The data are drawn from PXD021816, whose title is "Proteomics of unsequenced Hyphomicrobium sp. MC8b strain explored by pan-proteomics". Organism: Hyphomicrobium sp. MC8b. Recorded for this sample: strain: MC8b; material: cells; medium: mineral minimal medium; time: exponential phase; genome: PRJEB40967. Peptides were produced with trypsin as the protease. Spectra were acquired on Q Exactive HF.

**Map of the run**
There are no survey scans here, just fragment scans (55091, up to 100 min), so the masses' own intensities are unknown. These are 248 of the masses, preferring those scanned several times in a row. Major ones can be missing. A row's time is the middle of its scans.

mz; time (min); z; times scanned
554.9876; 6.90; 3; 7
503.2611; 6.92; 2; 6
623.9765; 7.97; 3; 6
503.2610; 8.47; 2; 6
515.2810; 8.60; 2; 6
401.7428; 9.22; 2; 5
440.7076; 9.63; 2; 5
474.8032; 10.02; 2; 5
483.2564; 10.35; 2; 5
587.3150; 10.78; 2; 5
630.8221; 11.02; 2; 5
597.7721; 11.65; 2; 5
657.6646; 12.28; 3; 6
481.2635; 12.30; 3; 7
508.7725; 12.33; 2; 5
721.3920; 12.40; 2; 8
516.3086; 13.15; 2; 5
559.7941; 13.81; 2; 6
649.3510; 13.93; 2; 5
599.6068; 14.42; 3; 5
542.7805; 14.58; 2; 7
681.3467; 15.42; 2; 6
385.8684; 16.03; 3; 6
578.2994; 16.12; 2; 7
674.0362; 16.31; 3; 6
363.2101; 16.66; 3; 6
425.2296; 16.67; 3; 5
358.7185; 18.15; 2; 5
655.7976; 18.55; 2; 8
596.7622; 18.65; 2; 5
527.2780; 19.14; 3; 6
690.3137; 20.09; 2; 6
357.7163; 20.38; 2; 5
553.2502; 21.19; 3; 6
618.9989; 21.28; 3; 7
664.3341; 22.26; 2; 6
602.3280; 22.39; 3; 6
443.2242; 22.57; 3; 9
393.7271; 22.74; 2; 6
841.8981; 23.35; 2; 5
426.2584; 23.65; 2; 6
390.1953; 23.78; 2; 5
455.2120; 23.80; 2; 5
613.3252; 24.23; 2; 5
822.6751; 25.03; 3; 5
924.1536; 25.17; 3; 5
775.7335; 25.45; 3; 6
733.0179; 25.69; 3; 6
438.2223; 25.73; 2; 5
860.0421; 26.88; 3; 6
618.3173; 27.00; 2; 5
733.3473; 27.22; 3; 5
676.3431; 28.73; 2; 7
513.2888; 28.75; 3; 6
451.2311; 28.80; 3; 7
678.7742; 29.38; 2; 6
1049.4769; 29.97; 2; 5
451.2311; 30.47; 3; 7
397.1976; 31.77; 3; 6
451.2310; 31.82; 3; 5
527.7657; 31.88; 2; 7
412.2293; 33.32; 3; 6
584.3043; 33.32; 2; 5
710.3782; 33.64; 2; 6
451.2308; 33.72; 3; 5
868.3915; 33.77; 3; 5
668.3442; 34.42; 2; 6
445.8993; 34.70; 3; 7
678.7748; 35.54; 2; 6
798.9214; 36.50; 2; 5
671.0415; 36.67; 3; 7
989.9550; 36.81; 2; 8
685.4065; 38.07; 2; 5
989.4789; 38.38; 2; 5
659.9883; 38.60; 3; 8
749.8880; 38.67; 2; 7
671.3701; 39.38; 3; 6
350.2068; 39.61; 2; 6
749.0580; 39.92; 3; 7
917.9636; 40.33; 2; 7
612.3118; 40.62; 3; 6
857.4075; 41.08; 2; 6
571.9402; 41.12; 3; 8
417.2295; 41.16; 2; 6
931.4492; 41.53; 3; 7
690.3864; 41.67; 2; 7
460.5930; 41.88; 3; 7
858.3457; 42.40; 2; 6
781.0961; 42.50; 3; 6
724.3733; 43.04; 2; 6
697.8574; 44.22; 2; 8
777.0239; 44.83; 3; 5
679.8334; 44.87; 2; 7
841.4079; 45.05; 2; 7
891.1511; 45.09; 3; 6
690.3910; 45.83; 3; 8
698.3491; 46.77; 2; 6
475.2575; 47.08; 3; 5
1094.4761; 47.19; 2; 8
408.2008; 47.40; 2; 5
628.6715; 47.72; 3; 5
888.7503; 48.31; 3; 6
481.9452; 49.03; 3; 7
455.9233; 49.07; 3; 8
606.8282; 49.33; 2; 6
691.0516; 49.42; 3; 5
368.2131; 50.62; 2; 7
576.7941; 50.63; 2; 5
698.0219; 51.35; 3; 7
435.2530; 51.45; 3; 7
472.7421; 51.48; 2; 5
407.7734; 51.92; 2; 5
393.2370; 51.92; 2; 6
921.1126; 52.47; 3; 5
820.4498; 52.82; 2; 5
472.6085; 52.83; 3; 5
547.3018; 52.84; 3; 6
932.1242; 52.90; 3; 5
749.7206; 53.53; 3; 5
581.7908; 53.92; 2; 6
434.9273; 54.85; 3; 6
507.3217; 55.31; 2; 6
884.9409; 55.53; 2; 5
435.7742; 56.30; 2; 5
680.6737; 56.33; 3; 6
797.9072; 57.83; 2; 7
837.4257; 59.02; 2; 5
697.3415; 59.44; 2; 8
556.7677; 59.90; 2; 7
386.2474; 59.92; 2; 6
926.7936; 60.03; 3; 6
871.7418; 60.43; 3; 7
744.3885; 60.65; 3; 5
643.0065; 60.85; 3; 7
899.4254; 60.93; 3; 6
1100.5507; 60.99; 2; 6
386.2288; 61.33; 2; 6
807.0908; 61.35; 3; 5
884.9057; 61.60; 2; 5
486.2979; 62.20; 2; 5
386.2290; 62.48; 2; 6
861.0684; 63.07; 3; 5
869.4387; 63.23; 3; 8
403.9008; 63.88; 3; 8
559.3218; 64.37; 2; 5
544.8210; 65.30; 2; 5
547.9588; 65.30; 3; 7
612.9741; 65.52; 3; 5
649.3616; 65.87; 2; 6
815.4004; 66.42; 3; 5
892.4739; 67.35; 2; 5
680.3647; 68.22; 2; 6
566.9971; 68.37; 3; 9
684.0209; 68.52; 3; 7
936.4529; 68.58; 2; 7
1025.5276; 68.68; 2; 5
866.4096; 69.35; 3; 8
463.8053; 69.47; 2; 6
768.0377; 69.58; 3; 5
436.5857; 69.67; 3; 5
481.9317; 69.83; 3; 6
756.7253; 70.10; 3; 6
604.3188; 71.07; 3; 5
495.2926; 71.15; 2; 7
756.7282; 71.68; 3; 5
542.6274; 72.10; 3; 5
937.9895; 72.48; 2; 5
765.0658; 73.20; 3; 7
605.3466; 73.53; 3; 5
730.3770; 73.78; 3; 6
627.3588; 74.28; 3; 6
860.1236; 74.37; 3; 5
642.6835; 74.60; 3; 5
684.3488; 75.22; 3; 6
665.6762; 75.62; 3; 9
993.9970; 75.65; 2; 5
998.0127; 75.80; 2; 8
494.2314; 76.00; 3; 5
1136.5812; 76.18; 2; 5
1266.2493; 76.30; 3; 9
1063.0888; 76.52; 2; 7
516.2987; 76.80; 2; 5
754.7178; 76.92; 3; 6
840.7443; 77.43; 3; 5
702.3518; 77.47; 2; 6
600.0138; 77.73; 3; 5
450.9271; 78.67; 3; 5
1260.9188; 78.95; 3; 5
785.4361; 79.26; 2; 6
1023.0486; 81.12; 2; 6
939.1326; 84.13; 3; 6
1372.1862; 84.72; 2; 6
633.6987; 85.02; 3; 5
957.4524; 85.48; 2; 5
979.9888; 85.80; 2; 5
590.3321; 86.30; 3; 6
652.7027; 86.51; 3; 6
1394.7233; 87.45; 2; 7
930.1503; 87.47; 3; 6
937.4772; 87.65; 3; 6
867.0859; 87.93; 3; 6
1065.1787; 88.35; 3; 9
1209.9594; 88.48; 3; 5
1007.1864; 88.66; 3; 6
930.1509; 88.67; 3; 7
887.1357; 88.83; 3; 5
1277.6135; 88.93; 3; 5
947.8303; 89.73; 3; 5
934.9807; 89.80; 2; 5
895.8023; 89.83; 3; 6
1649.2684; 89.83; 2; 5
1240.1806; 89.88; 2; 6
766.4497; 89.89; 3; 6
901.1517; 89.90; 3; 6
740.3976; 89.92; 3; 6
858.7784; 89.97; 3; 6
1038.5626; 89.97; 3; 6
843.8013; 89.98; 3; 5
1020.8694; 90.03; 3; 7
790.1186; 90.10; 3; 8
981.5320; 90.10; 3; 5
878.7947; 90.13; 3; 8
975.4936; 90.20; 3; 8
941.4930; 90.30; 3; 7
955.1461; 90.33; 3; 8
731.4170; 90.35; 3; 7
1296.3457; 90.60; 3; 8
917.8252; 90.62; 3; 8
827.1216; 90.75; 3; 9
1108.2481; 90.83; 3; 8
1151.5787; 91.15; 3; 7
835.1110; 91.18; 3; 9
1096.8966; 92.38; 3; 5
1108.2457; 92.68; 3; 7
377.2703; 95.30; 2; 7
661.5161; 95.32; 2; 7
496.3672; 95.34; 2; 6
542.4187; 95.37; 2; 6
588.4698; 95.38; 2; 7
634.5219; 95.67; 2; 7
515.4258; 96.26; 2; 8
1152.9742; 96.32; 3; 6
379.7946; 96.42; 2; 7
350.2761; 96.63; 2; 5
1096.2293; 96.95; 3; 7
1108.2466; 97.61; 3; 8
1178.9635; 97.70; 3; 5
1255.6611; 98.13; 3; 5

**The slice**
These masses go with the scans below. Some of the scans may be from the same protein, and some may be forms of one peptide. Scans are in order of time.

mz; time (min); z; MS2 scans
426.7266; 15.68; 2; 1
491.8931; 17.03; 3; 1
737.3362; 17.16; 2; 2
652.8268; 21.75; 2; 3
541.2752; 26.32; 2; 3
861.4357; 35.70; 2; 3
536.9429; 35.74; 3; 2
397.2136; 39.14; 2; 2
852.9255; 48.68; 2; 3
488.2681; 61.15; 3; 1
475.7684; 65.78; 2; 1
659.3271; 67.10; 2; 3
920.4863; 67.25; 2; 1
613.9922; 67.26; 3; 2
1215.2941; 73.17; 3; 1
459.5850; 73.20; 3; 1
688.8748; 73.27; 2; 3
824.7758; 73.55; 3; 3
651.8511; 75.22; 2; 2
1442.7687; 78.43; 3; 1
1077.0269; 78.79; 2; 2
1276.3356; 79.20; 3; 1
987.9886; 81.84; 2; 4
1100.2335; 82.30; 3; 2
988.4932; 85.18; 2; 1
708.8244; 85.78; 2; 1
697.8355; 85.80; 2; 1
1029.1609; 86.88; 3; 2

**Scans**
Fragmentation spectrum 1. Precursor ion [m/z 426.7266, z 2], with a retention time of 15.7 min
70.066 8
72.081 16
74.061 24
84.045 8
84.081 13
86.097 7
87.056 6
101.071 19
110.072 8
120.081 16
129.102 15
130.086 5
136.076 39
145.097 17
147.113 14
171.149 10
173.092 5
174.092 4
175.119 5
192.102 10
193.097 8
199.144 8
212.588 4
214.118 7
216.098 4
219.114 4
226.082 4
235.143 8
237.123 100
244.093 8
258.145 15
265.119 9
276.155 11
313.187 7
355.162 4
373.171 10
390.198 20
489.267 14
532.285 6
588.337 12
Peaks accounted for:
72.081	imm(V)
74.061	a1+
84.045	imm(E-H2O)
84.081	imm(K-NH3)
87.056	imm(N)
129.102	y1-H2O+
130.086	y1-NH3+
136.076	imm(Y)
147.113	y1+
171.149	VV-CO internal
199.144	VV internal
214.118	VN internal
216.098	NE-CO internal
226.082	NE-H2O internal
237.123	a2+
244.093	NE internal
258.145	y2-H2O+
265.119	b2+
276.155	y2+
313.187	VVN internal
373.171	y3-NH3+
390.198	y3+
489.267	y4+
588.337	y5+
Best hit: TYVVNEK
Posterior probability: 0.99

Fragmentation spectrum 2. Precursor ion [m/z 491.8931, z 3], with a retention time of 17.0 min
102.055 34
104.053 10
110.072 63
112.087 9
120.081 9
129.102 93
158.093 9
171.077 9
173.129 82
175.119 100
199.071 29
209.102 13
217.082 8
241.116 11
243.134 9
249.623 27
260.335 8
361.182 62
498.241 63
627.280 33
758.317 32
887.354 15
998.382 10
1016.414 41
Peaks accounted for:
102.055	imm(E)
104.053	imm(M)
110.072	imm(H)
112.087	imm(R-NH3)
158.093	y1-NH3+
175.119	y1+
199.071	ES-H2O internal
209.102	HA internal
217.082	ES internal
241.116	b2-NH3+
243.134	IE internal
249.623	y4++
361.182	y3+
498.241	y4+
627.280	y5+
758.317	y6+
887.354	y7+
998.382	y8-H2O+
1016.414	y8+
Best hit: KESIEEMEHADR
Posterior probability: 0.99

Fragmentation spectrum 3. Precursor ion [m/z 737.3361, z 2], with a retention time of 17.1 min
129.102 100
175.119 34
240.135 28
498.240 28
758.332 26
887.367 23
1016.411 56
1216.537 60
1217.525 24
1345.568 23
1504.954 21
The same neutral mass as scan 2, in a different charge state and at about the same time. The peaks in common include scan 2's y1+, y4+, y6+, y7+ and y8+.
Peaks accounted for:
175.119	y1+
240.135	b2-H2O+
498.240	y4+
758.332	y6+
887.367	y7+
1016.411	y8+
1345.568	y11+
Best hit: KESIEEMEHADR
Posterior probability: 0.99

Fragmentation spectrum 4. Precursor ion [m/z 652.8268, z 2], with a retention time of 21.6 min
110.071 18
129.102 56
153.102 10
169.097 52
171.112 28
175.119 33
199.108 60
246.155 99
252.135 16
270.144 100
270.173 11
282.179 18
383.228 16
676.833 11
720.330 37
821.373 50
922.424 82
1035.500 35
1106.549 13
Peaks accounted for:
169.097	PA internal
171.112	a2+
175.119	y1+
199.108	b2+
246.155	y2+
252.135	b3-H2O+
270.144	b3+
282.179	PAL internal
383.228	b4+
720.330	y8+
821.373	y9+
922.424	y10+
1035.500	y11+
1106.549	y12+
Best hit: TPALTTGGGTSDAR
Posterior probability: 0.99

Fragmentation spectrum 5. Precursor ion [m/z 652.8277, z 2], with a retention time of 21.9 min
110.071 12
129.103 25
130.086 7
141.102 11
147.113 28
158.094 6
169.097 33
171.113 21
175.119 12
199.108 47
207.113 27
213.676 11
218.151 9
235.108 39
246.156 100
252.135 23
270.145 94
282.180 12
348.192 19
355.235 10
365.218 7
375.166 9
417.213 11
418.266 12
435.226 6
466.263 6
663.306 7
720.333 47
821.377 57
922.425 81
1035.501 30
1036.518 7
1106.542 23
Same precursor as scan 4 and at about the same time. Recurring here: scan 4's b3+, y1+, y2+, y8+, y9+, y10+, y11+ and y12+.
Peaks accounted for:
141.102	PA-CO internal
158.094	y1-NH3+
169.097	PA internal
171.113	a2+
175.119	y1+
199.108	b2+
246.156	y2+
252.135	b3-H2O+
270.145	b3+
282.180	PAL internal
365.218	b4-H2O+
466.263	b5-H2O+
663.306	y7+
720.333	y8+
821.377	y9+
922.425	y10+
1035.501	y11+
1106.542	y12+
Best hit: TPALTTGGGTSDAR
Posterior probability: 0.99

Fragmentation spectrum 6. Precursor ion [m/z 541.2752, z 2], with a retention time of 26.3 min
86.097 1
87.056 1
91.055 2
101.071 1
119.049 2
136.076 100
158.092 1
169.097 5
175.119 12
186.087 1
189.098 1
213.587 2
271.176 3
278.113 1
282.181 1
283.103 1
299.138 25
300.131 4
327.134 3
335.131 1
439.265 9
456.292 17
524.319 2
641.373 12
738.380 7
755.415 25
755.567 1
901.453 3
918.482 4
Peaks accounted for:
86.097	imm(L/I)
87.056	imm(N)
101.071	imm(Q)
136.076	imm(Y)
158.092	y1-NH3+
169.097	PA internal
175.119	y1+
186.087	GQ internal
271.176	y2-NH3+
278.113	YN internal
282.181	PAI internal
299.138	a2+
300.131	NGQ internal
327.134	b2+
439.265	y4-NH3+
456.292	y4+
641.373	y6+
755.415	y7+
901.453	y8-NH3+
918.482	y8+
Best hit: YYNGQPAIR
Posterior probability: 0.99

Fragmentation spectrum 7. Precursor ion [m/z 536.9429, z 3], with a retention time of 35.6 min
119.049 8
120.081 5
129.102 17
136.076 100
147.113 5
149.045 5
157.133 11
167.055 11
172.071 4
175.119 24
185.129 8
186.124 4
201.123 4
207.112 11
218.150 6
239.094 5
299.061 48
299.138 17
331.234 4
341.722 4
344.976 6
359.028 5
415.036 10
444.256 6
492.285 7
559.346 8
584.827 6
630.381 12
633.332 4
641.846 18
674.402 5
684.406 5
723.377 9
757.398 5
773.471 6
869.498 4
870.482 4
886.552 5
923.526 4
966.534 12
Peaks accounted for:
136.076	imm(Y)
157.133	AI-CO internal
172.071	NG internal
175.119	y1+
185.129	AI internal
299.138	a2+
492.285	y8++
584.827	y10++
633.332	y11-NH3++
641.846	y11++
723.377	y12++
966.534	y8-NH3+
Best hit: YYNGQPAIREIER
Posterior probability: 0.90

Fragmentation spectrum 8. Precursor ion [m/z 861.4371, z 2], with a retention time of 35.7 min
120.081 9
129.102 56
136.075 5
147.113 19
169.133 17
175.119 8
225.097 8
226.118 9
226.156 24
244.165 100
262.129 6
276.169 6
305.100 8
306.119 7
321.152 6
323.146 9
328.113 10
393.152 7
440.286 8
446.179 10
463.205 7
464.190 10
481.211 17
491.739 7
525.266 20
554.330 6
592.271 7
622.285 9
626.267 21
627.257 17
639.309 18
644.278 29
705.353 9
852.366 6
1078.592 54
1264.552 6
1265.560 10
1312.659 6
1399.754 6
Peaks accounted for:
129.102	y1-H2O+
136.075	imm(Y)
147.113	y1+
225.097	HS internal
226.118	PQ internal
226.156	y2-H2O+
244.165	y2+
306.119	b3-NH3+
323.146	b3+
393.152	b4-NH3+
440.286	y4+
463.205	b5-H2O+
464.190	b5-NH3+
481.211	b5+
491.739	b9++
525.266	PQIAD internal
554.330	y5+
626.267	b6-H2O+
627.257	b6-NH3+
639.309	PQIADN internal
644.278	b6+
852.366	b8-NH3+
1078.592	y10+
1265.560	b12-NH3+
Best hit: QGHSAYPQIADNPVPK
Posterior probability: 0.65
Competing matches: QGHSAYPQLADNPVPK, 0.35

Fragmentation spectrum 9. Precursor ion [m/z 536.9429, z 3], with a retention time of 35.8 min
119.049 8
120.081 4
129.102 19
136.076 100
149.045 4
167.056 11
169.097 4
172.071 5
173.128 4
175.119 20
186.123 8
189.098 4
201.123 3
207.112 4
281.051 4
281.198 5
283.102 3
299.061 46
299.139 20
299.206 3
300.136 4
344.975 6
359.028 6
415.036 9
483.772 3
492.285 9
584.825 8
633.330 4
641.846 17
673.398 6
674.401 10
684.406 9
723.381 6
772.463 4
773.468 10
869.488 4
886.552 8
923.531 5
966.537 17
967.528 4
Same precursor as scan 7 and at about the same time. The peaks in common include that scan's y1+, y8++, y10++, y11++ and y12++.
Peaks accounted for:
136.076	imm(Y)
169.097	PA internal
172.071	NG internal
175.119	y1+
299.139	a2+
483.772	y8-NH3++
492.285	y8++
584.825	y10++
633.330	y11-NH3++
641.846	y11++
723.381	y12++
869.488	y7-NH3+
966.537	y8-NH3+
Best hit: YYNGQPAIREIER
Posterior probability: 0.90

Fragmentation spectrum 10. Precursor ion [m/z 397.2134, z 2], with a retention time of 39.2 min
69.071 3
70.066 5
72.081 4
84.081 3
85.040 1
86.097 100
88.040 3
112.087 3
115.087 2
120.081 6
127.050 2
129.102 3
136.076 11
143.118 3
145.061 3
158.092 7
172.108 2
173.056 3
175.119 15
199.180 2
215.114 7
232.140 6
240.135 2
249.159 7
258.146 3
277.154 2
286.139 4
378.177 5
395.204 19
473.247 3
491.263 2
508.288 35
Peaks accounted for:
86.097	imm(L/I)
88.040	a1+
112.087	imm(R-NH3)
136.076	imm(Y)
145.061	a2+
158.092	y1-NH3+
173.056	b2+
175.119	y1+
215.114	y2-NH3+
232.140	y2+
249.159	LY-CO internal
258.146	a3+
277.154	LY internal
286.139	b3+
378.177	y3-NH3+
395.204	y3+
491.263	y4-NH3+
508.288	y4+
Best hit: DGILYGR
Posterior probability: 0.99

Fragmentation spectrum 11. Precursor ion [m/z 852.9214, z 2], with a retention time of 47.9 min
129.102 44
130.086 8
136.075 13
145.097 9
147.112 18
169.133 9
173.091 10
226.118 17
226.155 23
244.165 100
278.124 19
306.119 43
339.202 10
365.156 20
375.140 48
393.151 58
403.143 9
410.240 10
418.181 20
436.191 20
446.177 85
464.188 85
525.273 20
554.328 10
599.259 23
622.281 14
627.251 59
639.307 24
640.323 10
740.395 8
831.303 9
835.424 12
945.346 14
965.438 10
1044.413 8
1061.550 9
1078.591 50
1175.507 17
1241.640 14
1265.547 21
Peaks accounted for:
129.102	y1-H2O+
130.086	y1-NH3+
136.075	imm(Y)
147.112	y1+
226.118	PQ internal
226.155	y2-H2O+
244.165	y2+
278.124	a3+
306.119	b3+
339.202	PQI internal
365.156	a4+
375.140	b4-H2O+
393.151	b4+
410.240	PQIA internal
436.191	a5+
446.177	b5-H2O+
464.188	b5+
554.328	y5+
599.259	a6+
627.251	b6+
639.307	PQIADN internal
740.395	y7+
965.438	b9+
1078.591	y10+
1241.640	y11+
1265.547	b12+
Best hit: (-17.03)-QGHSAYPQIADNPVPK
Posterior probability: 0.65
Competing matches: (-17.03)-QGHSAYPQLADNPVPK, 0.35

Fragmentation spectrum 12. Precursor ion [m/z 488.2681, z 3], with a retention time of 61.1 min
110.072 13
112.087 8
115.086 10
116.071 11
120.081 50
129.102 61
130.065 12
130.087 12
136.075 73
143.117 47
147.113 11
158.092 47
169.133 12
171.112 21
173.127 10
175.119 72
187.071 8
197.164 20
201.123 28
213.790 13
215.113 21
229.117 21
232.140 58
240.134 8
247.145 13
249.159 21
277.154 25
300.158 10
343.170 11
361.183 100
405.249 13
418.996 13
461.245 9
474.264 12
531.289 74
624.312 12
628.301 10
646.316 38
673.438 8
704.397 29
Peaks accounted for:
112.087	imm(R-NH3)
136.075	imm(Y)
143.117	GI-CO internal
158.092	y1-NH3+
171.112	GI internal
175.119	y1+
187.071	AD internal
201.123	DL-CO internal
215.113	y2-NH3+
229.117	DL internal
232.140	y2+
249.159	YI-CO internal
277.154	YI internal
300.158	IAD internal
343.170	y3-H2O+
361.183	y3+
405.249	b3+
474.264	y4+
531.289	y5+
628.301	y6-H2O+
646.316	y6+
704.397	b6+
Best hit: K(+14.02)VYIADLDGIEGR
Posterior probability: 0.65
Competing matches: KVYIAD(+14.02)LDGIEGR, 0.20

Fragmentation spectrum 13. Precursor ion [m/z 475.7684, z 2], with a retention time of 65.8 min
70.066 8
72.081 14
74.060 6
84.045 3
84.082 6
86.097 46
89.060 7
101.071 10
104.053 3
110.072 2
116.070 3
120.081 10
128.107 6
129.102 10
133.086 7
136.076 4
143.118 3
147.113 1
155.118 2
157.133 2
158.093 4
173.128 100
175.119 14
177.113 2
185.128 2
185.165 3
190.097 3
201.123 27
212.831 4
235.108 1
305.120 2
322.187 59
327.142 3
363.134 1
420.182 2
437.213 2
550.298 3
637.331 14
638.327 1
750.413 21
Peaks accounted for:
72.081	imm(V)
74.060	a1+
86.097	imm(L/I)
120.081	imm(F)
158.093	y1-NH3+
173.128	a2+
175.119	y1+
201.123	b2+
322.187	y2+
437.213	y3+
550.298	y4+
637.331	y5+
750.413	y6+
Best hit: TVLSLDFR
Posterior probability: 0.99

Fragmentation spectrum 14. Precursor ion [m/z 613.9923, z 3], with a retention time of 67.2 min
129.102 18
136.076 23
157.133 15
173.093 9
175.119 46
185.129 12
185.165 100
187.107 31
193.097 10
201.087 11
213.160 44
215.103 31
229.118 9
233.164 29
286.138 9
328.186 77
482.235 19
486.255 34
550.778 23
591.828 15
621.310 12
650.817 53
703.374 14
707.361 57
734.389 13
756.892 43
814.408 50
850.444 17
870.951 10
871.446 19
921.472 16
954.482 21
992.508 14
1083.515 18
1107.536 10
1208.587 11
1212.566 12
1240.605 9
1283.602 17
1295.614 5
Peaks accounted for:
136.076	imm(Y)
157.133	LA-CO internal
173.093	AE-CO internal
175.119	y1+
185.129	LA internal
185.165	a2+
187.107	DV-CO internal
201.087	AE internal
213.160	b2+
215.103	DV internal
229.118	LD internal
328.186	b3+
482.235	y4+
486.255	y8++
550.778	y9++
621.310	y5-NH3+
650.817	y11++
707.361	y12++
734.389	y6-NH3+
756.892	y13++
814.408	y14++
870.951	y15++
871.446	y15++ 13C
954.482	y8-NH3+
1083.515	y9-NH3+
1212.566	y10-NH3+
1283.602	y11-NH3+
Best hit: VLDVLAEEGYIRGYSR
Posterior probability: 0.99

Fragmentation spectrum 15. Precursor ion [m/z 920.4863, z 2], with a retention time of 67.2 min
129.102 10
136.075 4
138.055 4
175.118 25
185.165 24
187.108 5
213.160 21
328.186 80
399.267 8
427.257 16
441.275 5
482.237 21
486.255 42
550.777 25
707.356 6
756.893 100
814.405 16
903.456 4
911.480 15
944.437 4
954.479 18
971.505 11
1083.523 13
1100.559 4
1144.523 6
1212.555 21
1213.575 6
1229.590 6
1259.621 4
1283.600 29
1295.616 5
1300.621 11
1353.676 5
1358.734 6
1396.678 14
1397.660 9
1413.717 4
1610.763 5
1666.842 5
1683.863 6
The same neutral mass as scan 14, in a different charge state and at about the same time. Recurring here: scan 14's b3+, y1+, y4+, y8++, y9++, y12++, y13++ and y14++.
Peaks accounted for:
136.075	imm(Y)
175.118	y1+
185.165	a2+
213.160	b2+
328.186	b3+
427.257	b4+
482.237	y4+
486.255	y8++
550.777	y9++
707.356	y12++
756.893	y13++
814.405	y14++
911.480	p-H2O++
954.479	y8-NH3+
971.505	y8+
1083.523	y9-NH3+
1100.559	y9+
1212.555	y10-NH3+
1229.590	y10+
1283.600	y11-NH3+
1300.621	y11+
1358.734	b12+
1396.678	y12-NH3+
1413.717	y12+
1610.763	y14-NH3+
Best hit: VLDVLAEEGYIRGYSR
Posterior probability: 0.99

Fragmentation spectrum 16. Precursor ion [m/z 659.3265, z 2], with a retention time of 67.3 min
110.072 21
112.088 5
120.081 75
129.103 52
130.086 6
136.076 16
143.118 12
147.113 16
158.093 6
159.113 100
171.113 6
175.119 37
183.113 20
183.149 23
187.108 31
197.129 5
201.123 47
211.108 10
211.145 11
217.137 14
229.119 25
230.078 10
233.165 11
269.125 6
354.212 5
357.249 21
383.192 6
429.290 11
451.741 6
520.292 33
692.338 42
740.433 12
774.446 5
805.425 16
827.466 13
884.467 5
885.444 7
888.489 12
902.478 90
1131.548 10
Peaks accounted for:
112.088	imm(R-NH3)
143.118	LG-CO internal
158.093	y1-NH3+
159.113	a2+
171.113	LG internal
175.119	y1+
183.149	PL-CO internal
187.108	b2+
211.145	PL internal
230.078	ND internal
383.192	DPLG internal
451.741	y8++
520.292	y4+
692.338	y6+
805.425	y7+
884.467	y8-H2O+
885.444	y8-NH3+
902.478	y8+
1131.548	y10+
Best hit: SVNDPLGDMLTR
Posterior probability: 0.99

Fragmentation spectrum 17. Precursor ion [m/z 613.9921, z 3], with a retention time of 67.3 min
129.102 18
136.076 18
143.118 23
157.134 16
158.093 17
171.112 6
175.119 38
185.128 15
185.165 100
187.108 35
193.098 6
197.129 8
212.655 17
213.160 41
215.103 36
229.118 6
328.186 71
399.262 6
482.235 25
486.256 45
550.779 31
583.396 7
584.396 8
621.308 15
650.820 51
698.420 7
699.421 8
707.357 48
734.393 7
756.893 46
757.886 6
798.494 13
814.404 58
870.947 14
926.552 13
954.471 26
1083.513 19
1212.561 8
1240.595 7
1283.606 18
The same precursor as scan 14 and at about the same time. Recurring here: scan 14's y4+, y8++, y9++, y11++, y12++, y13++, y14++ and y15++.
Peaks accounted for:
136.076	imm(Y)
157.134	LA-CO internal
158.093	y1-NH3+
175.119	y1+
185.128	LA internal
185.165	a2+
187.108	DV-CO internal
213.160	b2+
215.103	DV internal
229.118	LD internal
328.186	b3+
482.235	y4+
486.256	y8++
550.779	y9++
621.308	y5-NH3+
650.820	y11++
707.357	y12++
734.393	y6-NH3+
756.893	y13++
814.404	y14++
870.947	y15++
954.471	y8-NH3+
1083.513	y9-NH3+
1212.561	y10-NH3+
1283.606	y11-NH3+
Best hit: VLDVLAEEGYIRGYSR
Posterior probability: 0.99

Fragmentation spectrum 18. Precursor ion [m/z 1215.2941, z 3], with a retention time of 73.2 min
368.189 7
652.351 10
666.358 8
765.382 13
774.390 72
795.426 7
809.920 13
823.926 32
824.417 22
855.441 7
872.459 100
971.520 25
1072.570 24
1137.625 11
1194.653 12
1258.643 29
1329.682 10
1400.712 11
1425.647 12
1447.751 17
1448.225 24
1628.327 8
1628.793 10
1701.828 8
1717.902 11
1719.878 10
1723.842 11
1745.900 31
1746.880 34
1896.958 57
Peaks accounted for:
368.189	PVGN internal
666.358	b13++
765.382	y14++
774.390	b15++
823.926	b16++
855.441	y8-NH3+
872.459	y8+
971.520	y9+
1072.570	y10+
1137.625	b11+
1194.653	b12+
1258.643	y11+
1329.682	y12+
1400.712	y13+
1717.902	a17+
1745.900	b17+
1896.958	y18+
Best hit: LGTGRPHLSFAGHTDVVPVGNEAAWTVPPFAGEVR isolated at M+2
Posterior probability: 0.90

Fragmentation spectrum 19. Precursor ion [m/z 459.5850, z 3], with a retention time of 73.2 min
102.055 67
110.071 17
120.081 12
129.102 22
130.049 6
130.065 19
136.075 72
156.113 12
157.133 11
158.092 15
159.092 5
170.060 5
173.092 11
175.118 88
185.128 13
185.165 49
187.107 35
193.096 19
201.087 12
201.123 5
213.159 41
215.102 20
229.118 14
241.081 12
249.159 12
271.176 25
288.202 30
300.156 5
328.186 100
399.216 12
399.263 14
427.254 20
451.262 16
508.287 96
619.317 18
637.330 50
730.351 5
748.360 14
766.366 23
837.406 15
Against scan 17, the neutral mass is about 463.22 Da lighter. Recurring here: that scan's b2+, b3+ and y1+.
Peaks accounted for:
102.055	imm(E)
136.075	imm(Y)
157.133	LA-CO internal
158.092	y1-NH3+
173.092	AE-CO internal
175.118	y1+
185.128	LA internal
185.165	a2+
187.107	DV-CO internal
201.087	AE internal
201.123	LD-CO internal
213.159	b2+
215.102	DV internal
229.118	LD internal
271.176	y2-NH3+
288.202	y2+
328.186	b3+
427.254	b4+
451.262	y3+
508.287	y4+
619.317	y5-H2O+
637.330	y5+
748.360	y6-H2O+
766.366	y6+
837.406	y7+
Best hit: VLDVLAEEGYIR
Posterior probability: 0.99

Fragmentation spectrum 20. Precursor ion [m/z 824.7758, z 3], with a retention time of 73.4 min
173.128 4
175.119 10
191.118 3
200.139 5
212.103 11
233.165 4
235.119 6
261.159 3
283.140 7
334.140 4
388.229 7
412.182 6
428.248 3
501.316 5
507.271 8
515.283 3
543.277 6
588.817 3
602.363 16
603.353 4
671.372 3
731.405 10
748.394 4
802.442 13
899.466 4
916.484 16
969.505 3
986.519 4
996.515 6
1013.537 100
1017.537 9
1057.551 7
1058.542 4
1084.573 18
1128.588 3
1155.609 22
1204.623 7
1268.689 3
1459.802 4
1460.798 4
Peaks accounted for: none
Best hit: no confident match

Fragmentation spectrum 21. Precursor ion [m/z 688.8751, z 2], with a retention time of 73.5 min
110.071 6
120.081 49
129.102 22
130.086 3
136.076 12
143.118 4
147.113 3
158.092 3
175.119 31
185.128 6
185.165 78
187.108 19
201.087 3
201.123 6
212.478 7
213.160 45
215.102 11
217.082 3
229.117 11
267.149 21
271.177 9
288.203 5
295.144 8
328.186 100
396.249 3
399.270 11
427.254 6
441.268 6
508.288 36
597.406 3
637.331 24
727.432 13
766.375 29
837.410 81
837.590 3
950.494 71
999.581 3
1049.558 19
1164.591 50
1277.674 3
The same neutral mass as scan 19, at another charge and at about the same time. Shared peaks include that scan's b3+, b4+, y1+, y2+, y4+, y5+, y6+ and y7+.
Peaks accounted for:
136.076	imm(Y)
158.092	y1-NH3+
175.119	y1+
185.128	LA internal
185.165	a2+
187.108	DV-CO internal
201.087	AE internal
201.123	LD-CO internal
213.160	b2+
215.102	DV internal
229.117	LD internal
271.177	y2-NH3+
288.203	y2+
328.186	b3+
427.254	b4+
441.268	LDVL internal
508.288	y4+
637.331	y5+
766.375	y6+
837.410	y7+
950.494	y8+
1049.558	y9+
1164.591	y10+
1277.674	y11+
Best hit: VLDVLAEEGYIR
Posterior probability: 0.99

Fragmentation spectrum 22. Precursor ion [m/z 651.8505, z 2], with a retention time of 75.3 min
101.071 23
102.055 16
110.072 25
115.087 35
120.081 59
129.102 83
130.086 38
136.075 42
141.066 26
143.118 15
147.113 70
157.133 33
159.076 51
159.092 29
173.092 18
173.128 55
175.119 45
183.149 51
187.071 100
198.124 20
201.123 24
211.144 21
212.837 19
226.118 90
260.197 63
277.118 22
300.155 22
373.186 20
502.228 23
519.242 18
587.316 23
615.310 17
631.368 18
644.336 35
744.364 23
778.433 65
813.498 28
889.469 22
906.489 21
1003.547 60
Peaks accounted for:
101.071	imm(Q)
102.055	imm(E)
120.081	imm(F)
129.102	y1-H2O+
130.086	y1-NH3+
147.113	y1+
159.076	a2+
183.149	IP-CO internal
187.071	b2+
198.124	PQ-CO internal
211.144	IP internal
226.118	PQ internal
260.197	y2+
277.118	FE internal
300.155	b3+
373.186	PQF internal
502.228	PQFE internal
519.242	FEIE internal
615.310	PQFEI internal
631.368	y5+
778.433	y6+
889.469	y7-NH3+
906.489	y7+
1003.547	y8+
Best hit: GEIPQFEIELK
Posterior probability: 0.65
Competing matches: GELPQFEIELK, 0.30

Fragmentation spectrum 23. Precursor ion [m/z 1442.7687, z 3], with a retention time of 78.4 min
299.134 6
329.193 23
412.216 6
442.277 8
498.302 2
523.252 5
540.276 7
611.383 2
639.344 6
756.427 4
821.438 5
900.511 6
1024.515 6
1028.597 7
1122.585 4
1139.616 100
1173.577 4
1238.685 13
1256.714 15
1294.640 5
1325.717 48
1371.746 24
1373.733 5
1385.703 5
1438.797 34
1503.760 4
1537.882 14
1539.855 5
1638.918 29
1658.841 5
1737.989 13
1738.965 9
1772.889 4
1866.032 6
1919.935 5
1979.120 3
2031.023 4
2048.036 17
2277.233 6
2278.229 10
Peaks accounted for:
299.134	PSN internal
329.193	y3+
412.216	PSNL internal
442.277	y4+
498.302	b4+
540.276	PSNLQ internal
611.383	b5+
639.344	PSNLQV internal
756.427	y7+
900.511	b8+
1024.515	b18++
1028.597	b9+
1122.585	y11-NH3+
1139.616	y11+
1173.577	b21++
1238.685	y12+
1256.714	b11+
1325.717	y13+
1371.746	b12+
1385.703	b25-NH3++
1438.797	y14+
1537.882	y15+
1638.918	y16+
1658.841	b15+
1737.989	y17+
1772.889	b16+
1866.032	y18+
1919.935	b17+
1979.120	y19+
2031.023	b18-NH3+
2048.036	b18+
2277.233	y22+
2278.229	y22+ 13C
Best hit: IIDRLSTTKLDDGTENFQPSNLQVTVISVPNTATNVIPGR isolated at M+2
Posterior probability: 0.90
Competing matches: IIDRLSTTKLDDGTENFQPSN(+0.98)LQVTVISVPNTATNVIPGR isolated at M+1, 0.10

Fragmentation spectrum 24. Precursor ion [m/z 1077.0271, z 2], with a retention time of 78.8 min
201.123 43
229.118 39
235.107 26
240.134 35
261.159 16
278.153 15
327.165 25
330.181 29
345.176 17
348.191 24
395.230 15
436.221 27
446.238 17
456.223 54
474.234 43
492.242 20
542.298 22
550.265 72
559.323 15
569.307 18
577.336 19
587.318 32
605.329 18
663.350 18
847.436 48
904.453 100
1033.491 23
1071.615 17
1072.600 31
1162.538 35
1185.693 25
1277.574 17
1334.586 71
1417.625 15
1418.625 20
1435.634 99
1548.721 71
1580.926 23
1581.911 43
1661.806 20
Peaks accounted for:
201.123	SL internal
235.107	SF internal
240.134	b3-H2O+
261.159	FI internal
278.153	y2+
327.165	b4-H2O+
330.181	LSF-H2O internal
345.176	b4+
348.191	LSF internal
436.221	y4+
474.234	b5-H2O+
492.242	b5+
550.265	y5+
577.336	a6+
587.318	b6-H2O+
605.329	b6+
663.350	y6+
847.436	y8+
904.453	y9+
1033.491	y10+
1162.538	y11+
1277.574	y12+
1334.586	y13+
1417.625	y14-H2O+
1418.625	y14-H2O+ 13C
1435.634	y14+
1548.721	y15+
1661.806	y16+
Best hit: GSLSFIITGDEEGPSINGTMK
Posterior probability: 0.65
Competing matches: GSLSFLITGDEEGPSINGTMK, 0.35

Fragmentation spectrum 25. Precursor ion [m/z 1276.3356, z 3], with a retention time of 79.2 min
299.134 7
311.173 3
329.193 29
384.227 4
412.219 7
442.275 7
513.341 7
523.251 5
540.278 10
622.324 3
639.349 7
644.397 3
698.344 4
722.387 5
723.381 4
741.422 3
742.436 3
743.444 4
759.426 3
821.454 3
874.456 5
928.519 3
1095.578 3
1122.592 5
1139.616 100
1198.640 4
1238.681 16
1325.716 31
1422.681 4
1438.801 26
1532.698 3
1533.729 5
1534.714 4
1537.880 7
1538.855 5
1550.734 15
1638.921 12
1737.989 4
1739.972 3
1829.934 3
Peaks accounted for:
299.134	PSN internal
311.173	VPN internal
329.193	y3+
412.219	PSNL internal
442.275	y4+
540.278	PSNLQ internal
639.349	PSNLQV internal
644.397	b6+
741.422	b7-H2O+
759.426	b7+
874.456	b8+
928.519	y9+
1122.592	y11-NH3+
1139.616	y11+
1238.681	y12+
1325.716	y13+
1422.681	b13+
1438.801	y14+
1537.880	y15+
1550.734	b14+
1638.921	y16+
1737.989	y17+
Best hit: LSTTKLDDGTENFQPSNLQVTVISVPNTATNVIPGR
Posterior probability: 0.90

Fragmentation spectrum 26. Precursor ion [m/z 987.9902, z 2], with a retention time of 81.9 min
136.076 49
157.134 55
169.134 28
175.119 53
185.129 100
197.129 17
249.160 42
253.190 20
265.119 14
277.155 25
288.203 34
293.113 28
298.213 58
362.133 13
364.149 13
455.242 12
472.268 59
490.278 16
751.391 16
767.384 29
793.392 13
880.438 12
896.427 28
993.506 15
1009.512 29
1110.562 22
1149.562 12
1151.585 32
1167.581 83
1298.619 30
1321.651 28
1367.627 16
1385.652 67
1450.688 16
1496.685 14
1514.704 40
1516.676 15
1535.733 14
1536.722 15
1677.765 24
Peaks accounted for:
136.076	imm(Y)
175.119	y1+
197.129	b2-H2O+
288.203	y2+
751.391	y5+
880.438	y6+
993.506	y7+
1151.585	y9+
Best hit: TLLYEAMGTLENYWLR isolated at M+2
Posterior probability: 0.75

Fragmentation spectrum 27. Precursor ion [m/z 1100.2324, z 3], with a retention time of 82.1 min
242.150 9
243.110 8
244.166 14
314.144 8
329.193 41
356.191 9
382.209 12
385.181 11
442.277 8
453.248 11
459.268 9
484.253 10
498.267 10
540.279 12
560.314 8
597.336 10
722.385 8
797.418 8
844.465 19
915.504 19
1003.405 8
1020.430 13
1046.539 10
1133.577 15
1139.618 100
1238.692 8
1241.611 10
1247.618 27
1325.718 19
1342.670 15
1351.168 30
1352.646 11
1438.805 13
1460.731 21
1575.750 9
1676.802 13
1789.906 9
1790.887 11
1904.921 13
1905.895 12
Peaks accounted for:
329.193	y3+
356.191	NLQ internal
442.277	y4+
540.279	PSNLQ internal
1003.405	b9-NH3+
1020.430	b9+
1139.618	y11+
1238.692	y12+
1325.718	y13+
1438.805	y14+
Best hit: LDDGTENFQPSNLQVTVISVPNTATNVIPGR isolated at M+2
Posterior probability: 0.55

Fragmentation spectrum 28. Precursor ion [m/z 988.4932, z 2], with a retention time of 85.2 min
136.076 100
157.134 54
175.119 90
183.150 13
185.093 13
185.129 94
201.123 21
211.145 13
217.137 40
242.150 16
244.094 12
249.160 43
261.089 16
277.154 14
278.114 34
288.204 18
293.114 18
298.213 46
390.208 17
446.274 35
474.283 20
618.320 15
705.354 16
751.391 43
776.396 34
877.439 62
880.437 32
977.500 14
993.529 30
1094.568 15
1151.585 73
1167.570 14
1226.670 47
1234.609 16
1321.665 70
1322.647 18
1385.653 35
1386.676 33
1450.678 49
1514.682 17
Peaks accounted for:
136.076	imm(Y)
175.119	y1+
288.204	y2+
474.283	y3+
751.391	y5+
880.437	y6+
993.529	y7+
1094.568	y8+
1151.585	y9+
Best hit: TLLYEAMGTLENYWLR isolated at M+3
Posterior probability: 0.90

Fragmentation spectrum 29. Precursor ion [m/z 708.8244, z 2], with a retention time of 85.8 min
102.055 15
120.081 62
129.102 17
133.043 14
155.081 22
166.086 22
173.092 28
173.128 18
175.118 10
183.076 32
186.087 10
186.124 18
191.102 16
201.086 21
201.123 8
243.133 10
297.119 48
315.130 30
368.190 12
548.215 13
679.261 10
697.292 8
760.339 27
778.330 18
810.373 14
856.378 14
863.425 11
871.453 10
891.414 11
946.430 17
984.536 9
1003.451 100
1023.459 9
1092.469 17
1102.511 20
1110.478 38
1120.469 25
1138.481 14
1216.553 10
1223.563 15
Peaks accounted for:
102.055	a1+
120.081	imm(F)
133.043	imm(C(cam))
166.086	y1+
173.092	a2+
173.128	SI-CO internal
183.076	b2-H2O+
186.087	AN internal
201.086	b2+
201.123	SI internal
297.119	b3-H2O+
315.130	b3+
679.261	b7+
778.330	b8+
863.425	a9+
891.414	b9+
946.430	y8+
1003.451	y9+
1102.511	y10+
1110.478	a11+
1120.469	b11-H2O+
1138.481	b11+
1216.553	y11+
Best hit: EANVGGEVIC(+57.02)SIF with a sodium ion in place of a proton (+21.982 Da); the site is not settled
Posterior probability: 0.90

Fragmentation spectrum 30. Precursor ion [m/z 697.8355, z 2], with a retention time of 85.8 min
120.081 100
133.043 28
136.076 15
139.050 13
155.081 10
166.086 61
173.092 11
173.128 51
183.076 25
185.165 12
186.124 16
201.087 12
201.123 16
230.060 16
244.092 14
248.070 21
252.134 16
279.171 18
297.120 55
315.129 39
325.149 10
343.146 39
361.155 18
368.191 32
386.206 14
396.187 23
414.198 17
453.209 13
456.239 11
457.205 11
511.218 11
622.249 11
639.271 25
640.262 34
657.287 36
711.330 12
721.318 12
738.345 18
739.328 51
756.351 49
Against scan 29, this peptide measures about 21.98 Da lighter. Shared peaks include scan 29's b2+, b3+ and y1+. Moved by the same mass: scan 29's b7+ to 657.287, b8+ to 756.351.
Peaks accounted for:
120.081	imm(F)
133.043	imm(C(cam))
166.086	y1+
173.092	a2+
173.128	SI-CO internal
183.076	b2-H2O+
201.087	b2+
201.123	SI internal
230.060	C(+57.02)S-H2O internal
244.092	GGE internal
248.070	C(+57.02)S internal
279.171	y2+
297.120	b3-H2O+
315.129	b3+
343.146	IC(+57.02)S-H2O internal
361.155	IC(+57.02)S internal
386.206	a4+
396.187	b4-H2O+
414.198	b4+
453.209	b5-H2O+
511.218	b6-NH3+
639.271	b7-H2O+
640.262	b7-NH3+
657.287	b7+
738.345	b8-H2O+
739.328	b8-NH3+
756.351	b8+
Best hit: EANVGGEVIC(+57.02)SIF
Posterior probability: 0.99

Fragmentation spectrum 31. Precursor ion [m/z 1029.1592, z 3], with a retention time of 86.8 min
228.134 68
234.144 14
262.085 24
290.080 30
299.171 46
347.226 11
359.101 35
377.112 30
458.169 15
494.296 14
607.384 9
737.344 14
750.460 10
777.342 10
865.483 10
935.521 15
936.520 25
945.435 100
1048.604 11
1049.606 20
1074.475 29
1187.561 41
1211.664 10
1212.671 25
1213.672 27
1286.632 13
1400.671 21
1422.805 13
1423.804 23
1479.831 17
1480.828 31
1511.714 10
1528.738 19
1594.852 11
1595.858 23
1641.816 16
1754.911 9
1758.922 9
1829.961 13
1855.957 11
Peaks accounted for:
262.085	a2+
290.080	b2+
359.101	b3-H2O+
377.112	b3+
458.169	b4-H2O+
777.342	y6+
945.435	y8+
1074.475	y9+
1187.561	y10+
1286.632	y11+
1400.671	y12+
1511.714	y13-NH3+
1528.738	y13+
1641.816	y14+
1754.911	y15+
1855.957	y16+
Best hit: C(+57.02)ESVTPDEAGALTLLQNVLEPAGFTC(+57.02)HR
Posterior probability: 0.90

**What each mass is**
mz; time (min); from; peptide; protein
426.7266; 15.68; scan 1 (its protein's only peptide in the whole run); TYVVNEK; Ferredoxin (A0A1I7NRW2) (rests on one peptide)
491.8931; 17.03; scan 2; KESIEEMEHADR; -
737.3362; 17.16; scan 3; KESIEEMEHADR; -
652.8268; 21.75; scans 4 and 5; TPALTTGGGTSDAR; dapE
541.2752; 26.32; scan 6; YYNGQPAIR; rpsH
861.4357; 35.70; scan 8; QGHSAYPQIADNPVPK (I or L uncertain); dapE
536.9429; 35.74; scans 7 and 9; YYNGQPAIREIER; rpsH
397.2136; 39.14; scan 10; DGILYGR; dapE
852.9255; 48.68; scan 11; (-17.03)-QGHSAYPQIADNPVPK (I or L uncertain); dapE
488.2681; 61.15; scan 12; K(+14.02)VYIADLDGIEGR (site uncertain); Histidine biosynthesis protein (N0BCT2)
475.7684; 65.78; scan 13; TVLSLDFR; Histidine biosynthesis protein (N0BCT2)
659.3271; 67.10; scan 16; SVNDPLGDMLTR; rpsH
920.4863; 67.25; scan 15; VLDVLAEEGYIRGYSR; rpsH
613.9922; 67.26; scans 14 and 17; VLDVLAEEGYIRGYSR; rpsH
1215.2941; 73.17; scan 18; LGTGRPHLSFAGHTDVVPVGNEAAWTVPPFAGEVR isolated at M+2; dapE
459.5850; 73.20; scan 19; VLDVLAEEGYIR; rpsH
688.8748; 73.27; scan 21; VLDVLAEEGYIR; rpsH
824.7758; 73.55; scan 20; unassigned; -
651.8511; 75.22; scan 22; GEIPQFEIELK (I or L uncertain); rpsH
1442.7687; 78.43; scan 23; IIDRLSTTKLDDGTENFQPSNLQVTVISVPNTATNVIPGR isolated at M+2; dapE
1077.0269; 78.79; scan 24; GSLSFIITGDEEGPSINGTMK (I or L uncertain); dapE
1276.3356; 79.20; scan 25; LSTTKLDDGTENFQPSNLQVTVISVPNTATNVIPGR; dapE
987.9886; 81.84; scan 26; TLLYEAMGTLENYWLR isolated at M+2 (uncertain); -
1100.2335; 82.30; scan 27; LDDGTENFQPSNLQVTVISVPNTATNVIPGR isolated at M+2 (uncertain); dapE, if the peptide is right
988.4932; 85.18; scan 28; TLLYEAMGTLENYWLR isolated at M+3; -
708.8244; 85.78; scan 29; EANVGGEVIC(+57.02)SIF plus a sodium ion in place of a proton (+21.982 Da), site not determined; rpsH
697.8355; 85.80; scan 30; EANVGGEVIC(+57.02)SIF; rpsH
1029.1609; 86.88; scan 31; C(+57.02)ESVTPDEAGALTLLQNVLEPAGFTC(+57.02)HR; dapE

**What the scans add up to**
- Scans 4, 5, 8, 10, 11, 18, 23, 24, 25 and 31: 8 peptides of Succinyl-diaminopimelate desuccinylase (dapE, A0A1I7MTI3, Hyphomicrobium facile). These scans cover residues 18-45, 63-104, 133-153, 201-216, 220-259 and 329-342 of its 390 residues. Scan 27 may belong here too.
- Scans 6, 7, 9, 14, 15, 16, 17, 19, 21, 22, 29 and 30: 7 peptides of Small ribosomal subunit protein uS8 (rpsH, N0BDH1, Hyphomicrobium denitrificans). These scans cover residues 2-13, 36-51, 56-79 and 120-132 of its 132 residues.
- Scans 12 and 13: 2 peptides of Histidine biosynthesis protein (HYPDE_31278, N0BCT2, Hyphomicrobium denitrificans). These scans cover residues 53-65 and 131-138 of its 235 residues.